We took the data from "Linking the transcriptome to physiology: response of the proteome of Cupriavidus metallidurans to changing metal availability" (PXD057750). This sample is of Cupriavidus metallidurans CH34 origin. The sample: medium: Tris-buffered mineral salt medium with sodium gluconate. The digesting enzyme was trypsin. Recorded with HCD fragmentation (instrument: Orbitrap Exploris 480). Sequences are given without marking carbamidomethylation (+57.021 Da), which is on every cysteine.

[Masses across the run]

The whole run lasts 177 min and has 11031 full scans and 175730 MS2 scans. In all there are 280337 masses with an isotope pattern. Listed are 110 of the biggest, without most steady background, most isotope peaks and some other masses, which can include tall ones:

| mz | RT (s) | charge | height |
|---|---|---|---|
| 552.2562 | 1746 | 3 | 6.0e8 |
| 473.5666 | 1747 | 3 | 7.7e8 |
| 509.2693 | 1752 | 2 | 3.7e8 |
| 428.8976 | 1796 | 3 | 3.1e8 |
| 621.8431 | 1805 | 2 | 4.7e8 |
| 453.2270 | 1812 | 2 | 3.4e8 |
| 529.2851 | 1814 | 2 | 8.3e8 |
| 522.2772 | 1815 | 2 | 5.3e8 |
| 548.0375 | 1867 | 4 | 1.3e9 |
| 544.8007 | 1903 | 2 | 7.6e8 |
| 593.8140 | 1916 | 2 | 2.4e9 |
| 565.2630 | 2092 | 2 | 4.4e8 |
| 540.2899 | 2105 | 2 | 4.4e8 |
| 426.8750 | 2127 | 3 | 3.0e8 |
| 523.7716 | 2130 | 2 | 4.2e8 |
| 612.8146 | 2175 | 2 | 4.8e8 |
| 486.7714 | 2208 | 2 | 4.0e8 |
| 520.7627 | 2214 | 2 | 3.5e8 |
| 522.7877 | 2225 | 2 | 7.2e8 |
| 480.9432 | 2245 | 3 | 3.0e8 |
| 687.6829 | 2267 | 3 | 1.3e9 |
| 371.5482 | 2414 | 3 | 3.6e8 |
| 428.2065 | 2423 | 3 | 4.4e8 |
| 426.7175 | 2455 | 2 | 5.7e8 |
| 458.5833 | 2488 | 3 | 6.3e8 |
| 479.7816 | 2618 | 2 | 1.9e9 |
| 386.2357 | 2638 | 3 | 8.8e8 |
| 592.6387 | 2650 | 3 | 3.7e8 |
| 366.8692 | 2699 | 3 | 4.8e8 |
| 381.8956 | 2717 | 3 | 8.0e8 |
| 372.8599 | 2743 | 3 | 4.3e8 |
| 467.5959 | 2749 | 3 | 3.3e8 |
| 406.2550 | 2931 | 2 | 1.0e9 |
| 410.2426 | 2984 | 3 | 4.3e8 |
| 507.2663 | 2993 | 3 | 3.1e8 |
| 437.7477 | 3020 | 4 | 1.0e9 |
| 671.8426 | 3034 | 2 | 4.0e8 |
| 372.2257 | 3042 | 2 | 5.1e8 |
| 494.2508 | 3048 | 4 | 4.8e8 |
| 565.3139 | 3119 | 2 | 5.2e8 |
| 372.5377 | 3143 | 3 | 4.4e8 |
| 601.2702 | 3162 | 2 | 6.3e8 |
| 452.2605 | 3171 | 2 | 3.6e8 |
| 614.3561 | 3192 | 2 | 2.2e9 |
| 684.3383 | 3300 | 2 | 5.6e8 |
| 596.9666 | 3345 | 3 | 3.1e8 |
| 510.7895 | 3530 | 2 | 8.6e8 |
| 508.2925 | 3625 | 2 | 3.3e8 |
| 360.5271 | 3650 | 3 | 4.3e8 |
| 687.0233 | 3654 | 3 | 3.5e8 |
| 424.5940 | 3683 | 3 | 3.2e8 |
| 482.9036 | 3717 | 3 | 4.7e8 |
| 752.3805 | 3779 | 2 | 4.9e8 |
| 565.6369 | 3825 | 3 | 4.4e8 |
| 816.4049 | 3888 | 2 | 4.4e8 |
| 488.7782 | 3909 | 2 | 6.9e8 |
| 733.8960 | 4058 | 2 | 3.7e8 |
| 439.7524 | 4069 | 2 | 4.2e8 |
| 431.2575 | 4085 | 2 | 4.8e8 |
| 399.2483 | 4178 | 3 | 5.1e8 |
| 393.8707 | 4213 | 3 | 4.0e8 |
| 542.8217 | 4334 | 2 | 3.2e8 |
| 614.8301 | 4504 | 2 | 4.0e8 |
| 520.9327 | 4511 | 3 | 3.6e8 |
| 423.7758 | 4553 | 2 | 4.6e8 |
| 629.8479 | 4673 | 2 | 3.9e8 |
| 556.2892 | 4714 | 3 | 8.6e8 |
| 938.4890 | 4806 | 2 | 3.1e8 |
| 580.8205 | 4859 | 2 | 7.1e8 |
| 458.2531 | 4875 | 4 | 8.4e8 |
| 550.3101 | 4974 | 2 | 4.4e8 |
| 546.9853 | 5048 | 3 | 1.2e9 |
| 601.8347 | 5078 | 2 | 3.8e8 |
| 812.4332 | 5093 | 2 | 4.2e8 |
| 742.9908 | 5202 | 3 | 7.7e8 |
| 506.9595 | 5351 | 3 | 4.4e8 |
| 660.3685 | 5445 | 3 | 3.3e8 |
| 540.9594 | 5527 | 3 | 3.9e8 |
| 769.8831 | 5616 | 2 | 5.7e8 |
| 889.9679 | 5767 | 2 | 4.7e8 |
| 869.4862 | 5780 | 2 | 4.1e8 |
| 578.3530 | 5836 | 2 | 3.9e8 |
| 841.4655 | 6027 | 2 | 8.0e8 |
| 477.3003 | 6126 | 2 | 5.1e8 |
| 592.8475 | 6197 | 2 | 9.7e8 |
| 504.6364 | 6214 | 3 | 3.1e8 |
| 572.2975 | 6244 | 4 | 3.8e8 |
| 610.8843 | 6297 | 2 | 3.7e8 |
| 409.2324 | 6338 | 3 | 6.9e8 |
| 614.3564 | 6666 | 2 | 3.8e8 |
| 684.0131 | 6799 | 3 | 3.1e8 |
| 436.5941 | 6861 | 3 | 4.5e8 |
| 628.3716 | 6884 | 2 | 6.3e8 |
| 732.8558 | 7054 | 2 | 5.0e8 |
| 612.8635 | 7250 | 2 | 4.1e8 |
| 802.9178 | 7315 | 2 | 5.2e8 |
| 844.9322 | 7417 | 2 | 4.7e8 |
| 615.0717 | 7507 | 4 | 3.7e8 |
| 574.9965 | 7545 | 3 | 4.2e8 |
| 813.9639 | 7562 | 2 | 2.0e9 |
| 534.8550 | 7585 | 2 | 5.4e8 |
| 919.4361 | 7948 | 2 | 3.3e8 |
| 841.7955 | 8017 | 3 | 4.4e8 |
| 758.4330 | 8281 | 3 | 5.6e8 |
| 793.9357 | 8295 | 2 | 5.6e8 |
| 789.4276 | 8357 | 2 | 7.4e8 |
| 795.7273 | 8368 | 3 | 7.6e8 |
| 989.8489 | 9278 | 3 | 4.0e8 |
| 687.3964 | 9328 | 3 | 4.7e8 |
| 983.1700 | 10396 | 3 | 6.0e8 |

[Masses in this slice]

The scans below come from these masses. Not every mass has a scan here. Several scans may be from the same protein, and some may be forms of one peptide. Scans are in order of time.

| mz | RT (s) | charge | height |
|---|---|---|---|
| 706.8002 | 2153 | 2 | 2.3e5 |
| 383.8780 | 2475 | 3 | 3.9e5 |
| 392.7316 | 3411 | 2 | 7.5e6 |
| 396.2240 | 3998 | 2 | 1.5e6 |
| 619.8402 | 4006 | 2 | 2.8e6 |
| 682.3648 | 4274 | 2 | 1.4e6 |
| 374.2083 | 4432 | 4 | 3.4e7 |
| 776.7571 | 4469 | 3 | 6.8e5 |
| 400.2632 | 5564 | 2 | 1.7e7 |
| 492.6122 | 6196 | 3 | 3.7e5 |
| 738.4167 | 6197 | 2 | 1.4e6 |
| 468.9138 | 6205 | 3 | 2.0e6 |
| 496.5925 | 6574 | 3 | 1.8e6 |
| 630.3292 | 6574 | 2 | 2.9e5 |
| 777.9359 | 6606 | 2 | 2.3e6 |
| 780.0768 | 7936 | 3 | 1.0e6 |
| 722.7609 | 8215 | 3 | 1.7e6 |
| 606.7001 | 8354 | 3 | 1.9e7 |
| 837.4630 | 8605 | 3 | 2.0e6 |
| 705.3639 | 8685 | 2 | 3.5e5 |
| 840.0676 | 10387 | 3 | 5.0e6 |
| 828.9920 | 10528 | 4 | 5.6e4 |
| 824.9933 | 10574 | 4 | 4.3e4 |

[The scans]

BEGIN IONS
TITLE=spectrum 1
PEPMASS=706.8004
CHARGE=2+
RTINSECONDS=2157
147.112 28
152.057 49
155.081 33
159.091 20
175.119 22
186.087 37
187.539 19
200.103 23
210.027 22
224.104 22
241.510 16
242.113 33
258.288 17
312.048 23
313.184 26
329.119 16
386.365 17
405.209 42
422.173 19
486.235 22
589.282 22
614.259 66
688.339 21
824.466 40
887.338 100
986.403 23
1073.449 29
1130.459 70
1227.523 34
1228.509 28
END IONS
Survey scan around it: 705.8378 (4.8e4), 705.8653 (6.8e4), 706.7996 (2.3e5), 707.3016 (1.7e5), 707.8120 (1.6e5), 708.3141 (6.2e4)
Likeliest peptide: no reliable match

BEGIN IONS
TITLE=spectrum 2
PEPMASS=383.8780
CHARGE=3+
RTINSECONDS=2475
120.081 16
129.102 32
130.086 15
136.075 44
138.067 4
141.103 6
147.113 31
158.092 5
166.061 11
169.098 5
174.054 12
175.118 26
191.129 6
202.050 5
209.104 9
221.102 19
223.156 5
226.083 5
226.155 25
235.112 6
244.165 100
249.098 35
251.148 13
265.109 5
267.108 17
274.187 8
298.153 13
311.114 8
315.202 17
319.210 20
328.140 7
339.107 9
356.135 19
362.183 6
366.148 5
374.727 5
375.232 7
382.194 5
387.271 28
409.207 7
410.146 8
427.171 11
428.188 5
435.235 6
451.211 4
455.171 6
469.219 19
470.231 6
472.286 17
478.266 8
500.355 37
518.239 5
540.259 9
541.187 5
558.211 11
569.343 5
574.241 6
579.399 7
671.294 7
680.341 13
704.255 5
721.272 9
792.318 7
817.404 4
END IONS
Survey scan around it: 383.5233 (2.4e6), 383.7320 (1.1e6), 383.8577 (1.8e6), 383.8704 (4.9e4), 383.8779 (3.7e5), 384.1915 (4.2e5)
Likeliest peptide: LHMAQPPLSR
Match probability: 0.90
Source protein: Transcriptional regulator, LysR family (catM, Q1LDN5)
Interpreted peaks: 158.092 y1-NH3 | 175.118 y1 | 223.156 a2 | 251.148 b2 | 375.232 y3 | 382.194 b3 | 472.286 y4 | 569.343 y5

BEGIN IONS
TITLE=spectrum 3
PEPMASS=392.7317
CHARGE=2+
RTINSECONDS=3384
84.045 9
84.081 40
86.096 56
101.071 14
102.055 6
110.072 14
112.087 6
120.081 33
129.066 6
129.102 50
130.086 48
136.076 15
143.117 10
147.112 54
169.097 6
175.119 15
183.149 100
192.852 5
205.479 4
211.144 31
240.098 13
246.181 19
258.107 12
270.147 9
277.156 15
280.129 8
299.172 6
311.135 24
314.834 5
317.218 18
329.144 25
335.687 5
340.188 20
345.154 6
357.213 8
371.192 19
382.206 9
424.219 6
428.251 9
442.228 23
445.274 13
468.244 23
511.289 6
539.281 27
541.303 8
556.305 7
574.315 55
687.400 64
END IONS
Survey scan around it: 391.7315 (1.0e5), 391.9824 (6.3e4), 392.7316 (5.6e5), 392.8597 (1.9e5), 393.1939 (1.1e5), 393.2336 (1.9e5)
Likeliest peptide: ELPAGVAK
Match probability: 0.65
Lower-ranked matches: something unlisted (0.35)
Source protein: Transposase (DDE site) ISRme7 (tnp, Q1LMS7), if the peptide is right
Interpreted peaks: 84.045 immonium E-H2O | 84.081 immonium K-NH3 | 86.096 immonium L/I | 102.055 a1 | 129.102 y1-H2O | 130.086 y1-NH3 | 147.112 y1 | 299.172 AGVA internal | 317.218 y3 | 340.188 b3 | 357.213 y4-NH3 | 428.251 y5-NH3 | 445.274 y5 | 468.244 b5

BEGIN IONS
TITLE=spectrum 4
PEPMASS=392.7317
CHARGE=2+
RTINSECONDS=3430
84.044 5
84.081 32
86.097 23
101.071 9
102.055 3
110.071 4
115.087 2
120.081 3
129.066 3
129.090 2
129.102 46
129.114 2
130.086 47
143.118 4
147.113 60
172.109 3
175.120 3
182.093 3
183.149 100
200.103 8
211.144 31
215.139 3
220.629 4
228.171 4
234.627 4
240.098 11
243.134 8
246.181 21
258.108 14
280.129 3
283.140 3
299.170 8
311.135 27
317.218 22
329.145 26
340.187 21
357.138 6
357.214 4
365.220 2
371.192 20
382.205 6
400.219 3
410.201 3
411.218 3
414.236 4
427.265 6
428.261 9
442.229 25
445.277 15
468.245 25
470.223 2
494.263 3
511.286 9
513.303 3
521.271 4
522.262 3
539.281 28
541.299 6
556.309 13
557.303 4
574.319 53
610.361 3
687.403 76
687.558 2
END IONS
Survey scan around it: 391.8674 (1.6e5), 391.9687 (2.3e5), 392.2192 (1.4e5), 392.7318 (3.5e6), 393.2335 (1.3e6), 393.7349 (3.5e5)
Likeliest peptide: ELPAGAVK
Match probability: 0.65
Lower-ranked matches: ELPAGVAK (0.10); something unlisted (0.25)
These differ by one swap of neighbours.
Interpreted peaks, assuming the first: 84.044 immonium E-H2O | 84.081 immonium K-NH3 | 86.097 immonium L/I | 102.055 a1 | 129.102 y1-H2O | 130.086 y1-NH3 | 147.113 y1 | 200.103 AGA internal | 215.139 a2 | 228.171 y2-H2O | 243.134 b2 | 246.181 y2 | 299.170 AGAV internal | 317.218 y3 | 340.187 b3 | 357.214 y4-NH3 | 445.277 y5 | 468.245 b5 | 511.286 a6 | 521.271 b6-H2O | 539.281 b6

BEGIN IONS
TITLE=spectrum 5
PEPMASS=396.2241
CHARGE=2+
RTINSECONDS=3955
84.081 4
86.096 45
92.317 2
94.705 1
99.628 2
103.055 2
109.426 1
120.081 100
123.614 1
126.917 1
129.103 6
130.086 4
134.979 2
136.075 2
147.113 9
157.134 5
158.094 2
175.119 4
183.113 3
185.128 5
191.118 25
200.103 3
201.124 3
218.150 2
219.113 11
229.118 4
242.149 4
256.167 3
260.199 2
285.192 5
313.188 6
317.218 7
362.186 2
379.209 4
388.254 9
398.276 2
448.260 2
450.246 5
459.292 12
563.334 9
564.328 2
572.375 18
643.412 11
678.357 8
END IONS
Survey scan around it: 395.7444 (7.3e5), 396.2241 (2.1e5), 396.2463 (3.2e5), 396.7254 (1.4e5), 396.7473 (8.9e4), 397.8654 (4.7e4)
Likeliest peptide: IDLAFGR
Match probability: 0.80
Lower-ranked matches: something unlisted (0.20)
Source protein: Transcriptional regulator, LysR family (catM, Q1LDN5), if the peptide is right
Interpreted peaks: 86.096 immonium L/I | 120.081 immonium F | 157.134 LA-CO internal | 158.094 y1-NH3 | 175.119 y1 | 185.128 LA internal | 191.118 AF-CO internal | 201.124 a2 | 219.113 AF internal | 229.118 b2 | 362.186 y3-NH3 | 379.209 y3 | 450.246 y4 | 563.334 y5 | 678.357 y6

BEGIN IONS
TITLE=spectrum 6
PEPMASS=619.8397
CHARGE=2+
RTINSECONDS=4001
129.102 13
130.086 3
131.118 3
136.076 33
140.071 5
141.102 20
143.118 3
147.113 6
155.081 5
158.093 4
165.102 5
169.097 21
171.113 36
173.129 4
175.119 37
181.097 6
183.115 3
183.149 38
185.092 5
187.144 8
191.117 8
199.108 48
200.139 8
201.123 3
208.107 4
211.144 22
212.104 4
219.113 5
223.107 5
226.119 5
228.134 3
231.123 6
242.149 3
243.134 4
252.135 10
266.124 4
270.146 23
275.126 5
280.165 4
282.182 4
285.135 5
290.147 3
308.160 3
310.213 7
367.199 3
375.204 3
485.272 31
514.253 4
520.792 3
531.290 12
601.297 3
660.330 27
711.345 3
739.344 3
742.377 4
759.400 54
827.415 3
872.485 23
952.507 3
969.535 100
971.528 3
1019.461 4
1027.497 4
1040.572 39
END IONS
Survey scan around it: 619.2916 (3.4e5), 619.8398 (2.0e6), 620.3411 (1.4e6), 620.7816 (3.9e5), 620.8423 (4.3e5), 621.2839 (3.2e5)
Likeliest peptide: TPAPIVEQLDR
Match probability: 0.99
Source protein: Extra-cytoplasmic solute receptor protein (bug, Q1LGE1)
Interpreted peaks: 141.102 PA-CO internal | 158.093 y1-NH3 | 169.097 PA internal | 171.113 a2 | 175.119 y1 | 181.097 b2-H2O | 183.149 PI-CO internal | 199.108 b2 | 211.144 PI internal | 242.149 a3 | 252.135 b3-H2O | 270.146 b3 | 282.182 API internal | 290.147 y2 | 310.213 PIV internal | 367.199 b4 | 485.272 y8²⁺ | 520.792 y9²⁺ | 531.290 y4 | 660.330 y5 | 742.377 y6-NH3 | 759.400 y6 | 872.485 y7 | 952.507 y8-NH3 | 969.535 y8 | 1040.572 y9

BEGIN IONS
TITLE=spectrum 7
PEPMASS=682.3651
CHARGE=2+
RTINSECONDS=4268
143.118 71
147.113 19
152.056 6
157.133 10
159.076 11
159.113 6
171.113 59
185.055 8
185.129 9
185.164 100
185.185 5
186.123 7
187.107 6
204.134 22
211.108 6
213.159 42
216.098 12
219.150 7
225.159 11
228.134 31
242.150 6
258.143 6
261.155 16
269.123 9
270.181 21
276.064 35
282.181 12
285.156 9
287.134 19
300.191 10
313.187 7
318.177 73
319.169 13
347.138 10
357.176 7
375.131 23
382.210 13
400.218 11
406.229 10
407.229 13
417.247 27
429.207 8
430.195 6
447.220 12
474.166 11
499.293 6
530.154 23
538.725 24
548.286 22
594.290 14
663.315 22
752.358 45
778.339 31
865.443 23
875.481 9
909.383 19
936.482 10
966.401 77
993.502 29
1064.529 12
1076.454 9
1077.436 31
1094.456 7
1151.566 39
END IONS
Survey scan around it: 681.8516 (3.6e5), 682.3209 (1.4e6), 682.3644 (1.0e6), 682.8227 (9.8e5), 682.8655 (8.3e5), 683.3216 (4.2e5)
Likeliest peptide: LVSAGAIASFQDGK
Match probability: 0.99
Source protein: Extra-cytoplasmic solute receptor protein (bug, Q1LMJ2)
Interpreted peaks: 147.113 y1 | 185.164 a2 | 186.123 y2-H2O | 187.107 y2-NH3 | 204.134 y2 | 213.159 b2 | 216.098 SAG internal | 242.150 GAI internal | 258.143 VSA internal | 282.181 b3-H2O | 287.134 SAGA internal | 300.191 b3 | 313.187 AGAI internal | 429.207 y4-H2O | 430.195 y4-NH3 | 447.220 y4 | 499.293 b6 | 594.290 y5 | 663.315 y6-H2O | 752.358 y7 | 865.443 y8 | 936.482 y9 | 993.502 y10 | 1064.529 y11 | 1151.566 y12

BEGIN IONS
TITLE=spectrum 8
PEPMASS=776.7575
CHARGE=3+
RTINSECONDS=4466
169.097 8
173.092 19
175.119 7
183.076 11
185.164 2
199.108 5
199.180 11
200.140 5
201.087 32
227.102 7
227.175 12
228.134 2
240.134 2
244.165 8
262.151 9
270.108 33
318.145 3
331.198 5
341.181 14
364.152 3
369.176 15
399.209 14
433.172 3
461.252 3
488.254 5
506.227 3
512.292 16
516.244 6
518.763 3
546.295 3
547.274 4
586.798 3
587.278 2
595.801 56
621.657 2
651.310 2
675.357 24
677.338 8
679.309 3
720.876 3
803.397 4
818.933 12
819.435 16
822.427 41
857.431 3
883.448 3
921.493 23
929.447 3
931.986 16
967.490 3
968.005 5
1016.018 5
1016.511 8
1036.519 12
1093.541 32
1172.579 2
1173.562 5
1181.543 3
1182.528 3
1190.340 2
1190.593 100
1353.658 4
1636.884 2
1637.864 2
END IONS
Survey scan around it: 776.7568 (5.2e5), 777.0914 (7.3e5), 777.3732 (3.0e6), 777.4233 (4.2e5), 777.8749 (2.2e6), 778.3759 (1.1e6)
Likeliest peptide: ILAPAPEPVAEAARPDSQAISPK
Match probability: 0.90
Source protein: Phage integrase / Tyr recombinase protein (int, Q1LH29)
Interpreted peaks: 199.180 a2 | 227.175 b2 | 244.165 y2 | 331.198 y3 | 720.876 y14²⁺ | 818.933 y16²⁺ | 819.435 y16²⁺ isotope | 883.448 y17²⁺ | 931.986 y18²⁺ | 967.490 y19²⁺ | 1016.018 y20²⁺ | 1016.511 y20²⁺ isotope | 1636.884 y16

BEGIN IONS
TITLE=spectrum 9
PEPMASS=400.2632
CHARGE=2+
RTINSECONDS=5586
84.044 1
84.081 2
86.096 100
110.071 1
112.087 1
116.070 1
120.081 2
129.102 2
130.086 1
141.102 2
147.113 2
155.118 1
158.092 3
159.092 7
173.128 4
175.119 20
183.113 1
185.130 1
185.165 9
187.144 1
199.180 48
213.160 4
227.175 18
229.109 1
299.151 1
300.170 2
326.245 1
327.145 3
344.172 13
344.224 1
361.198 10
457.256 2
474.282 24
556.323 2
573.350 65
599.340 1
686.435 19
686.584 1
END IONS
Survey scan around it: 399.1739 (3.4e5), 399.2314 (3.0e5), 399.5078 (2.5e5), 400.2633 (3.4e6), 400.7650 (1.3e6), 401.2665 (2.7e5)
Likeliest peptide: unknown

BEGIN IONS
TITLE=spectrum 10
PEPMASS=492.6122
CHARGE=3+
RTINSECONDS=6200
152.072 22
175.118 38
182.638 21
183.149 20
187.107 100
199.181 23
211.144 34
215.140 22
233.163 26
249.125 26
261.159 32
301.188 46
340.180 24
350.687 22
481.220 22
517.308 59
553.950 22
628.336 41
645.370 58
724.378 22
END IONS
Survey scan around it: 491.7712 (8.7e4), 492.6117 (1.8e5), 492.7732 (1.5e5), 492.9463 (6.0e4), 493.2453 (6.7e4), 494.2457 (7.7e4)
Likeliest peptide: FLLEQSLQLTQR
Match probability: 0.90
Source protein: Transcriptional regulator, LysR family (catM, Q1LDN5)
Interpreted peaks: 175.118 y1 | 233.163 a2 | 261.159 b2 | 517.308 y4 | 628.336 y5-NH3 | 645.370 y5

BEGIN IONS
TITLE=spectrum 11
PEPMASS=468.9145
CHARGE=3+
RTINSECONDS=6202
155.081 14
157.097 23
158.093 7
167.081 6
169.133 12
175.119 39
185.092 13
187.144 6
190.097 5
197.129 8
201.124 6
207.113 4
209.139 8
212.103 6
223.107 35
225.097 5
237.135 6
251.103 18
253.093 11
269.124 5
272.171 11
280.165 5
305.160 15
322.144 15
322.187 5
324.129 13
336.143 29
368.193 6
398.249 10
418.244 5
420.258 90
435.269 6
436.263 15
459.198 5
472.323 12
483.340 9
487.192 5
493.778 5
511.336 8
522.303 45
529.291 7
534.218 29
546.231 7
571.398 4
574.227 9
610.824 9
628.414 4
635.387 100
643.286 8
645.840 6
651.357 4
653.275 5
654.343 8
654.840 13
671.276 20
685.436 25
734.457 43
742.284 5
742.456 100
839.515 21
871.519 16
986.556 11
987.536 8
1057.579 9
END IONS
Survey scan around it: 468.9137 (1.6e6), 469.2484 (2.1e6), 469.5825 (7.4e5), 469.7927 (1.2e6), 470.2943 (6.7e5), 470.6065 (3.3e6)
Likeliest peptide: PSYADHVLSLFR
Match probability: 0.99
Source protein: Transcriptional regulator, LysR family (catM, Q1LDN5)
Interpreted peaks: 157.097 a2 | 158.093 y1-NH3 | 167.081 b2-H2O | 175.119 y1 | 185.092 b2 | 201.124 LS internal | 209.139 HV-CO internal | 223.107 SY-CO internal | 225.097 DH-CO internal | 237.135 HV internal | 251.103 SY internal | 253.093 DH internal | 305.160 y2-NH3 | 322.187 y2 | 324.129 ADH internal | 336.143 b6²⁺ | 418.244 y3-NH3 | 435.269 y3 | 436.263 y7²⁺ | 487.192 YADH internal | 493.778 y8²⁺ | 522.303 y4 | 529.291 y9²⁺ | 534.218 b5 | 610.824 y10²⁺ | 635.387 y5 | 643.286 a6 | 653.275 b6-H2O | 654.343 y11²⁺ | 654.840 y11²⁺ isotope | 671.276 b6 | 734.457 y6 | 871.519 y7 | 1057.579 y9

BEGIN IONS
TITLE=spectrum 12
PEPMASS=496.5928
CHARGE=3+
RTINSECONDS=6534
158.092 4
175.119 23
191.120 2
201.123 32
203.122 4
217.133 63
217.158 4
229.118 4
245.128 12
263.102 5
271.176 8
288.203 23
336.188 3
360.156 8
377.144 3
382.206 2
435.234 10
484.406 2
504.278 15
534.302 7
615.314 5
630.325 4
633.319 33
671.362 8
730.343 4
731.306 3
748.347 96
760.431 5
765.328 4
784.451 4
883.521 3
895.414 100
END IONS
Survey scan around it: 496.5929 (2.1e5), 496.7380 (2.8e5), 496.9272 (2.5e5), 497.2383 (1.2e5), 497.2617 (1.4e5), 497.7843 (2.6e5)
Likeliest peptide: DLGGFDVLHVPYR
Match probability: 0.99
Source protein: Extra-cytoplasmic solute receptor protein (bug, Q1LMJ2)
Interpreted peaks: 158.092 y1-NH3 | 175.119 y1 | 201.123 a2 | 229.118 b2 | 336.188 y5²⁺ | 377.144 GGFD internal | 435.234 y3 | 534.302 y4 | 630.325 y11²⁺ | 671.362 y5 | 784.451 y6 | 883.521 y7

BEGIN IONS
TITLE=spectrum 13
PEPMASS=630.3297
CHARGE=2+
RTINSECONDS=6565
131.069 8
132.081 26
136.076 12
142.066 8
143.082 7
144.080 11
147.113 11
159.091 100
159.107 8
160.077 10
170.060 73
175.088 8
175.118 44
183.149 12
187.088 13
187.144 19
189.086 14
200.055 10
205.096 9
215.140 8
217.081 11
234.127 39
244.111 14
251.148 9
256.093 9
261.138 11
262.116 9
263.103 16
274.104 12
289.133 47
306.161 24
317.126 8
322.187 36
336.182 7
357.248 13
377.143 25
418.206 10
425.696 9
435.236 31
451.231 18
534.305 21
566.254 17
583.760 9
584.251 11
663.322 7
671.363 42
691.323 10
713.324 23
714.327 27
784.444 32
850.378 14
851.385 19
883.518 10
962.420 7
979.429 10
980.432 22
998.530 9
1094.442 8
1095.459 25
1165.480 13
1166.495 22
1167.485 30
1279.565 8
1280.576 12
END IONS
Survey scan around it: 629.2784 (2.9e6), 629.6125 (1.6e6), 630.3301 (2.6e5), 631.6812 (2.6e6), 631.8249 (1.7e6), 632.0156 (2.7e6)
Compared with scan 12, this peptide measures about 228.11 Da lighter. The two peak together, so the shorter may have broken off the longer in the ion source. Shared peaks include that scan's y1, y3, y4, y5, y5²⁺, y6 and y7.
Likeliest peptide: GGFDVLHVPYR
Match probability: 0.99
Source protein: Extra-cytoplasmic solute receptor protein (bug, Q1LMJ2)
Interpreted peaks: 136.076 immonium Y | 175.118 y1 | 234.127 a3 | 244.111 b3-H2O | 262.116 b3 | 336.182 y5²⁺ | 377.143 b4 | 418.206 y3-NH3 | 435.236 y3 | 534.305 y4 | 671.363 y5 | 784.444 y6 | 883.518 y7 | 998.530 y8

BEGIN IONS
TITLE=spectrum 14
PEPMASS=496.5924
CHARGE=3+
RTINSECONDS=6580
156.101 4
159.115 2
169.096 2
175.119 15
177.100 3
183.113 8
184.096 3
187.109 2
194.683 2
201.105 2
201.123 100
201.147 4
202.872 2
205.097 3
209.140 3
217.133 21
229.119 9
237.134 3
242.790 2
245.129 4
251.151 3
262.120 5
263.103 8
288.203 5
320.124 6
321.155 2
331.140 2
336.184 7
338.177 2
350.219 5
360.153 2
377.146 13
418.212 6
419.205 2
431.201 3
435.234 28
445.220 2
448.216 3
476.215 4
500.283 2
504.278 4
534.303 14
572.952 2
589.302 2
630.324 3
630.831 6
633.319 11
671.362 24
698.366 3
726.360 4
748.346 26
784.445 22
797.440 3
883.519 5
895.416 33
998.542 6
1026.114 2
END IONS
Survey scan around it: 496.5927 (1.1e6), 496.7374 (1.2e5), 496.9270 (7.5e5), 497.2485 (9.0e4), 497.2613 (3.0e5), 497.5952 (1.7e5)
The same precursor as scan 12. Shared peaks include scan 12's y1, y3, y4, y5, y5²⁺, y6, y7 and y11²⁺.
Likeliest peptide: DLGGFDVLHVPYR
Match probability: 0.99
Source protein: Extra-cytoplasmic solute receptor protein (bug, Q1LMJ2)
Interpreted peaks: 175.119 y1 | 177.100 GF-CO internal | 201.123 a2 | 205.097 GF internal | 209.140 HV-CO internal | 229.119 b2 | 237.134 HV internal | 251.151 LH internal | 262.120 GGF internal | 263.103 FD internal | 320.124 GFD internal | 321.155 y2-NH3 | 336.184 y5²⁺ | 338.177 y2 | 350.219 VLH internal | 377.146 GGFD internal | 418.212 y3-NH3 | 435.234 y3 | 534.303 y4 | 630.324 y11²⁺ | 671.362 y5 | 784.445 y6 | 883.519 y7 | 998.542 y8

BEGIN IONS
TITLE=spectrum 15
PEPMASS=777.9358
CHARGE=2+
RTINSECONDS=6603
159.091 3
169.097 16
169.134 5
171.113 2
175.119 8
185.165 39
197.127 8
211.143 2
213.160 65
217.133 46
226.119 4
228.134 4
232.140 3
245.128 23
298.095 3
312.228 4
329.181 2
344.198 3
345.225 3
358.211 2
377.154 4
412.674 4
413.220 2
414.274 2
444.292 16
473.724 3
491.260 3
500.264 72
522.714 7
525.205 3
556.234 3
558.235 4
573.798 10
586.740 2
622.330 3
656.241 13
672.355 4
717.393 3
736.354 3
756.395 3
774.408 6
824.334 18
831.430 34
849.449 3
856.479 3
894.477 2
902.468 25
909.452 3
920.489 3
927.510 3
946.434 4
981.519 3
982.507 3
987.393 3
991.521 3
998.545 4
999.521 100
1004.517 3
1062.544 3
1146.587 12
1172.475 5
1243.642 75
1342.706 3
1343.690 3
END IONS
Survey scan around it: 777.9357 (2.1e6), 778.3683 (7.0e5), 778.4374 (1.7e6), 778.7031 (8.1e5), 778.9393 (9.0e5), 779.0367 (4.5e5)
Likeliest peptide: LVVPFPAGGGTDVIGR
Match probability: 0.99
Source protein: Extra-cytoplasmic solute receptor protein (bug, Q1LGE1)
Interpreted peaks: 169.097 PA internal | 169.134 VP-CO internal | 171.113 IG internal | 175.119 y1 | 185.165 a2 | 197.127 VP internal | 213.160 b2 | 217.133 PF-CO internal | 226.119 PAG internal | 232.140 y2 | 245.128 PF internal | 312.228 b3 | 344.198 VPF internal | 345.225 y3 | 413.220 PFPA internal | 444.292 y4 | 491.260 y11-H2O²⁺ | 500.264 y11²⁺ | 573.798 y12²⁺ | 622.330 y13²⁺ | 717.393 y7 | 756.395 y8-H2O | 774.408 y8 | 831.430 y9 | 902.468 y10 | 981.519 y11-H2O | 999.521 y11 | 1146.587 y12 | 1243.642 y13 | 1342.706 y14
Likely co-fragmented peptide: HCTAADPAYGAGVAAAIEM(ox)IEAK/3 at m/z 778.37, with 298.095 b2 | 656.241 b6 | 736.354 y6 | 824.334 b8 | 987.393 b9 | 1062.544 y10 | 1172.475 b12

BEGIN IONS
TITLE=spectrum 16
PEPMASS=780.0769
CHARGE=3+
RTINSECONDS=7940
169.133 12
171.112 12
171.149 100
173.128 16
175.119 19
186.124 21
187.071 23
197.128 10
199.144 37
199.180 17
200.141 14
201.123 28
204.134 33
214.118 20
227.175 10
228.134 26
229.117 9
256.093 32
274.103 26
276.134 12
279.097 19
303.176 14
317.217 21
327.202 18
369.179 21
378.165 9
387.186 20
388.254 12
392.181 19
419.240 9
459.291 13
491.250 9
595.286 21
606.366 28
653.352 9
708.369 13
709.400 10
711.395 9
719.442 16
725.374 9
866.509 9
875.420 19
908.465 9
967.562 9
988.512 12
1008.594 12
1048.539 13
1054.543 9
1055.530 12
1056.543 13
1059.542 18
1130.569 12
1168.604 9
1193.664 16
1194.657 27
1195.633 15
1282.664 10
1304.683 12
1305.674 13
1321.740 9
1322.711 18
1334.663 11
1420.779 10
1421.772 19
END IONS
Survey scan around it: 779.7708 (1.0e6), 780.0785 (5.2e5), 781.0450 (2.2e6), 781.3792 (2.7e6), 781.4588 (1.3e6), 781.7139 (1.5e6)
Likeliest peptide: none found

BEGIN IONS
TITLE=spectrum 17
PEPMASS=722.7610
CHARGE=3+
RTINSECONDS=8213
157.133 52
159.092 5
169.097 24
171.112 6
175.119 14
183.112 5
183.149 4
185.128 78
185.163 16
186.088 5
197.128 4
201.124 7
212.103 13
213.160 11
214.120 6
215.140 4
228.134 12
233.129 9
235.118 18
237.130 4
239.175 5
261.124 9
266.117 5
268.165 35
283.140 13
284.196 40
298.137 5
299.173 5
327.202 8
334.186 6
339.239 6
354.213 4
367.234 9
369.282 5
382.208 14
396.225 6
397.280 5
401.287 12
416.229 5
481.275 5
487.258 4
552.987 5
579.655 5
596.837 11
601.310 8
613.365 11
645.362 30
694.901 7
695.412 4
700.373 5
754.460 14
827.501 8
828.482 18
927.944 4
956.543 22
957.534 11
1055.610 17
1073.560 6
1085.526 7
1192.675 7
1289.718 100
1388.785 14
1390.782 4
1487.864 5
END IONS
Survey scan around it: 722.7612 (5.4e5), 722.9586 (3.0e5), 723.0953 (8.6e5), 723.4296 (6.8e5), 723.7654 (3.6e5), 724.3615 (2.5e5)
Likeliest peptide: AIVINPAVVPHVETLPDLIR
Match probability: 0.99
Source protein: Extra-cytoplasmic solute receptor protein (bug, Q1LMJ2)
Interpreted peaks: 157.133 a2 | 169.097 PA internal | 171.112 AV internal | 175.119 y1 | 185.128 b2 | 185.163 IV-CO internal | 197.128 VP internal | 212.103 NP internal | 213.160 IV internal | 215.140 TL internal | 228.134 IN internal | 235.118 PH internal | 268.165 PAV internal | 283.140 NPA internal | 284.196 b3 | 327.202 VIN internal | 334.186 VPH internal | 367.234 PAVV internal | 382.208 NPAV internal | 396.225 INPA internal | 397.280 b4 | 401.287 y3 | 596.837 y10²⁺ | 613.365 y5 | 645.362 y11²⁺ | 694.901 y12²⁺ | 827.501 y7 | 828.482 y15²⁺ | 956.543 y8 | 1055.610 y9 | 1192.675 y10 | 1289.718 y11 | 1388.785 y12 | 1487.864 y13

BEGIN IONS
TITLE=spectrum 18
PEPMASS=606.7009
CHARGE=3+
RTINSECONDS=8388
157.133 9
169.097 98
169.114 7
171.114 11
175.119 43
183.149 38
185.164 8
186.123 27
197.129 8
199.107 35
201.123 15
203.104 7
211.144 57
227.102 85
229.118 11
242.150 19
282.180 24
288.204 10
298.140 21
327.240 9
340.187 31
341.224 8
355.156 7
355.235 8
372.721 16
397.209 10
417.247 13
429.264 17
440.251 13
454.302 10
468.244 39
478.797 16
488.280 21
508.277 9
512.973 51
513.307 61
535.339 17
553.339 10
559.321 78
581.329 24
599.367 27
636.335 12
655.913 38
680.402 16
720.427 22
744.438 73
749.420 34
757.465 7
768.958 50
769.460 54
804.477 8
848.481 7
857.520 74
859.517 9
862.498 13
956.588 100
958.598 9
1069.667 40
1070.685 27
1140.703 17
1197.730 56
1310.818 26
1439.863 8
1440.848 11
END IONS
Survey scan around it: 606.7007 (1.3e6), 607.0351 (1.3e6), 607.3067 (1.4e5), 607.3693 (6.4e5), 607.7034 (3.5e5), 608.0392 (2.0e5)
Likeliest peptide: no peptide assigned

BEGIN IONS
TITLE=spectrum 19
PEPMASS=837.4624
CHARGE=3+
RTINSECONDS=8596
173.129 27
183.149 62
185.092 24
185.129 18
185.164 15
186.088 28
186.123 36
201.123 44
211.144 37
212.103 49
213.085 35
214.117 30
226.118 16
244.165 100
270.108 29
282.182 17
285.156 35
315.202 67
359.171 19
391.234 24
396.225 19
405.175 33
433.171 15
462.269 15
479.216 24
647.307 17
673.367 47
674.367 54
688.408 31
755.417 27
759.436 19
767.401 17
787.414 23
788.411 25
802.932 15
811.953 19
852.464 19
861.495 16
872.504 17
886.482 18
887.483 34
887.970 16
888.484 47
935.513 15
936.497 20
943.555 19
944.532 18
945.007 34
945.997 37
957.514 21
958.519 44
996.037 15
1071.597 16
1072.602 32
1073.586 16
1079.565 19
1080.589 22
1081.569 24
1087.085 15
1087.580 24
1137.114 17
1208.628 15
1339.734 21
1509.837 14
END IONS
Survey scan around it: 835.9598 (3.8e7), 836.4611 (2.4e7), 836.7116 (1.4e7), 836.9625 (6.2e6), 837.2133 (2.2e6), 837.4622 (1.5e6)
Likeliest peptide: AAPDGYTLVLGISATHAIAPSIFPK
Match probability: 0.90
Source protein: Extra-cytoplasmic solute receptor protein (bug, Q1LGE1)
Interpreted peaks: 244.165 y2 | 391.234 y3 | 688.408 y6 | 755.417 y15²⁺ | 759.436 y7 | 811.953 y16²⁺ | 861.495 y17²⁺ | 943.555 y9 | 1339.734 y13 | 1509.837 y15

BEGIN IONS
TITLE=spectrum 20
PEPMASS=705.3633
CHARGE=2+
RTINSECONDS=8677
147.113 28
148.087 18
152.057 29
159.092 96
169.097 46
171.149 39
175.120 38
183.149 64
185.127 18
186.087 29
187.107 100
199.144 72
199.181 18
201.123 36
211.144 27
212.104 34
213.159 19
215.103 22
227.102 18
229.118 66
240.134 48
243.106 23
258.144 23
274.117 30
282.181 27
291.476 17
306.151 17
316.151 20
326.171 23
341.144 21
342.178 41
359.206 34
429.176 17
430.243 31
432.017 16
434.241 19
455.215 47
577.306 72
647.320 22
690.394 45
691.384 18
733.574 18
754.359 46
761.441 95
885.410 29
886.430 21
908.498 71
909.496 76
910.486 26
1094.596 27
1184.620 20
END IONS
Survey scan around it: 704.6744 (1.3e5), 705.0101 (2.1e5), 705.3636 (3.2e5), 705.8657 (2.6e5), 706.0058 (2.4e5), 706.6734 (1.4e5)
Likeliest peptide: LDSWFALFAPSR
Match probability: 0.99
Source protein: Extra-cytoplasmic solute receptor protein (bug, Q1LGE1)
Interpreted peaks: 159.092 immonium W | 175.120 y1 | 201.123 a2 | 229.118 b2 | 316.151 b3 | 342.178 y3-NH3 | 359.206 y3 | 430.243 y4 | 577.306 y5 | 690.394 y6 | 761.441 y7 | 908.498 y8 | 909.496 y8 isotope | 1094.596 y9

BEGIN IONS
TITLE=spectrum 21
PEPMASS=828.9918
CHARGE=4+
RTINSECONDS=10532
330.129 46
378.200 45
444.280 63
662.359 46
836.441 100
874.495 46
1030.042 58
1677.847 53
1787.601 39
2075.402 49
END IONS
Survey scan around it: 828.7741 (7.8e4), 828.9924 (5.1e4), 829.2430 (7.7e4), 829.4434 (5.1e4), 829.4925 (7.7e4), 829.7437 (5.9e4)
Likeliest peptide: GDFSVFVTRPLSLGLLIGAAVLVLIVAM(ox)PSIK
Match probability: 0.60
Lower-ranked matches: something unlisted (0.40)
Source protein: DUF112 domain-containing protein (Rmet_0825, Q1LQ65), if the peptide is right
Interpreted peaks: 444.280 y4 | 662.359 y6 | 874.495 y8

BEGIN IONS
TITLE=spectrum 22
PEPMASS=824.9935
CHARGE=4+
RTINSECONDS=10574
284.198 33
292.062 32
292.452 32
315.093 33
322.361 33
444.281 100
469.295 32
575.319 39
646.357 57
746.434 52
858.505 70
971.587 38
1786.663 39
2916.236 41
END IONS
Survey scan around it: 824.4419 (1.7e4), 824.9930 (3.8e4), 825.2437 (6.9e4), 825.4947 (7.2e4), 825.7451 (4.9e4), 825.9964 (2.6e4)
Likeliest peptide: GDFSVFVTRPLSLGLLIGAAVLVLIVAMPSIK
Match probability: 0.60
Lower-ranked matches: something unlisted (0.40)
Source protein: DUF112 domain-containing protein (Rmet_0825, Q1LQ65), if the peptide is right
Interpreted peaks: 284.198 LGL internal | 444.281 y4 | 575.319 y5 | 646.357 y6 | 858.505 y8 | 971.587 y9

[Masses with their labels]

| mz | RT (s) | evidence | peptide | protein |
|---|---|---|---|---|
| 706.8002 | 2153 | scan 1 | no label | - |
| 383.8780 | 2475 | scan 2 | LHMAQPPLSR | catM |
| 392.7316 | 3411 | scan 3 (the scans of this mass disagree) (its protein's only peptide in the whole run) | ELPAGVAK (uncertain) | tnp, if the peptide is right (rests on one peptide) |
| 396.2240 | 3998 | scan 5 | IDLAFGR (uncertain) | catM, if the peptide is right |
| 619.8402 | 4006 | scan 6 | TPAPIVEQLDR | bug |
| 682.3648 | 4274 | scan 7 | LVSAGAIASFQDGK | bug |
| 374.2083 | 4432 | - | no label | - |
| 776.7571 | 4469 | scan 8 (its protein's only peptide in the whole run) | ILAPAPEPVAEAARPDSQAISPK | int (rests on one peptide) |
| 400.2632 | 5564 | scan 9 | no label | - |
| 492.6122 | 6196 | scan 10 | FLLEQSLQLTQR | catM |
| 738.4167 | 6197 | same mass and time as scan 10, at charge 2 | FLLEQSLQLTQR | catM |
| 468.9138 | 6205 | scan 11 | PSYADHVLSLFR | catM |
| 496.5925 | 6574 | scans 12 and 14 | DLGGFDVLHVPYR | bug |
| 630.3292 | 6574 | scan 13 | GGFDVLHVPYR | bug |
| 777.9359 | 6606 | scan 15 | LVVPFPAGGGTDVIGR | bug |
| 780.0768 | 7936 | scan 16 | no label | - |
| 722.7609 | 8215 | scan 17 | AIVINPAVVPHVETLPDLIR | bug |
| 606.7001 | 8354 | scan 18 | no label | - |
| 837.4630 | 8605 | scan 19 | AAPDGYTLVLGISATHAIAPSIFPK | bug |
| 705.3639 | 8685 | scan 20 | LDSWFALFAPSR | bug |
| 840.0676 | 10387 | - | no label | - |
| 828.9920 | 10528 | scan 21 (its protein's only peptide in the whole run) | GDFSVFVTRPLSLGLLIGAAVLVLIVAM(ox)PSIK (uncertain) | DUF112 domain-containing protein (Q1LQ65), if the peptide is right (rests on one peptide) |
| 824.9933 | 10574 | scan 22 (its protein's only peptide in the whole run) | GDFSVFVTRPLSLGLLIGAAVLVLIVAMPSIK (uncertain) | DUF112 domain-containing protein (Q1LQ65), if the peptide is right (rests on one peptide) |

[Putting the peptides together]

- Scans 2, 10 and 11: 3 peptides of Transcriptional regulator, LysR family (catM, Q1LDN5). These scans cover residues 25-34, 63-74 and 199-210 of its 291 residues. Scan 5 may belong here too.
- Scans 6, 15, 19 and 20: 4 peptides of Extra-cytoplasmic solute receptor protein (bug, Q1LGE1). These scans cover residues 39-54, 88-112 and 253-275 of its 328 residues.
- Scans 7, 12, 13, 14 and 17: 4 peptides of Extra-cytoplasmic solute receptor protein (bug, Q1LMJ2). These scans cover residues 133-152, 181-193 and 294-307 of its 332 residues.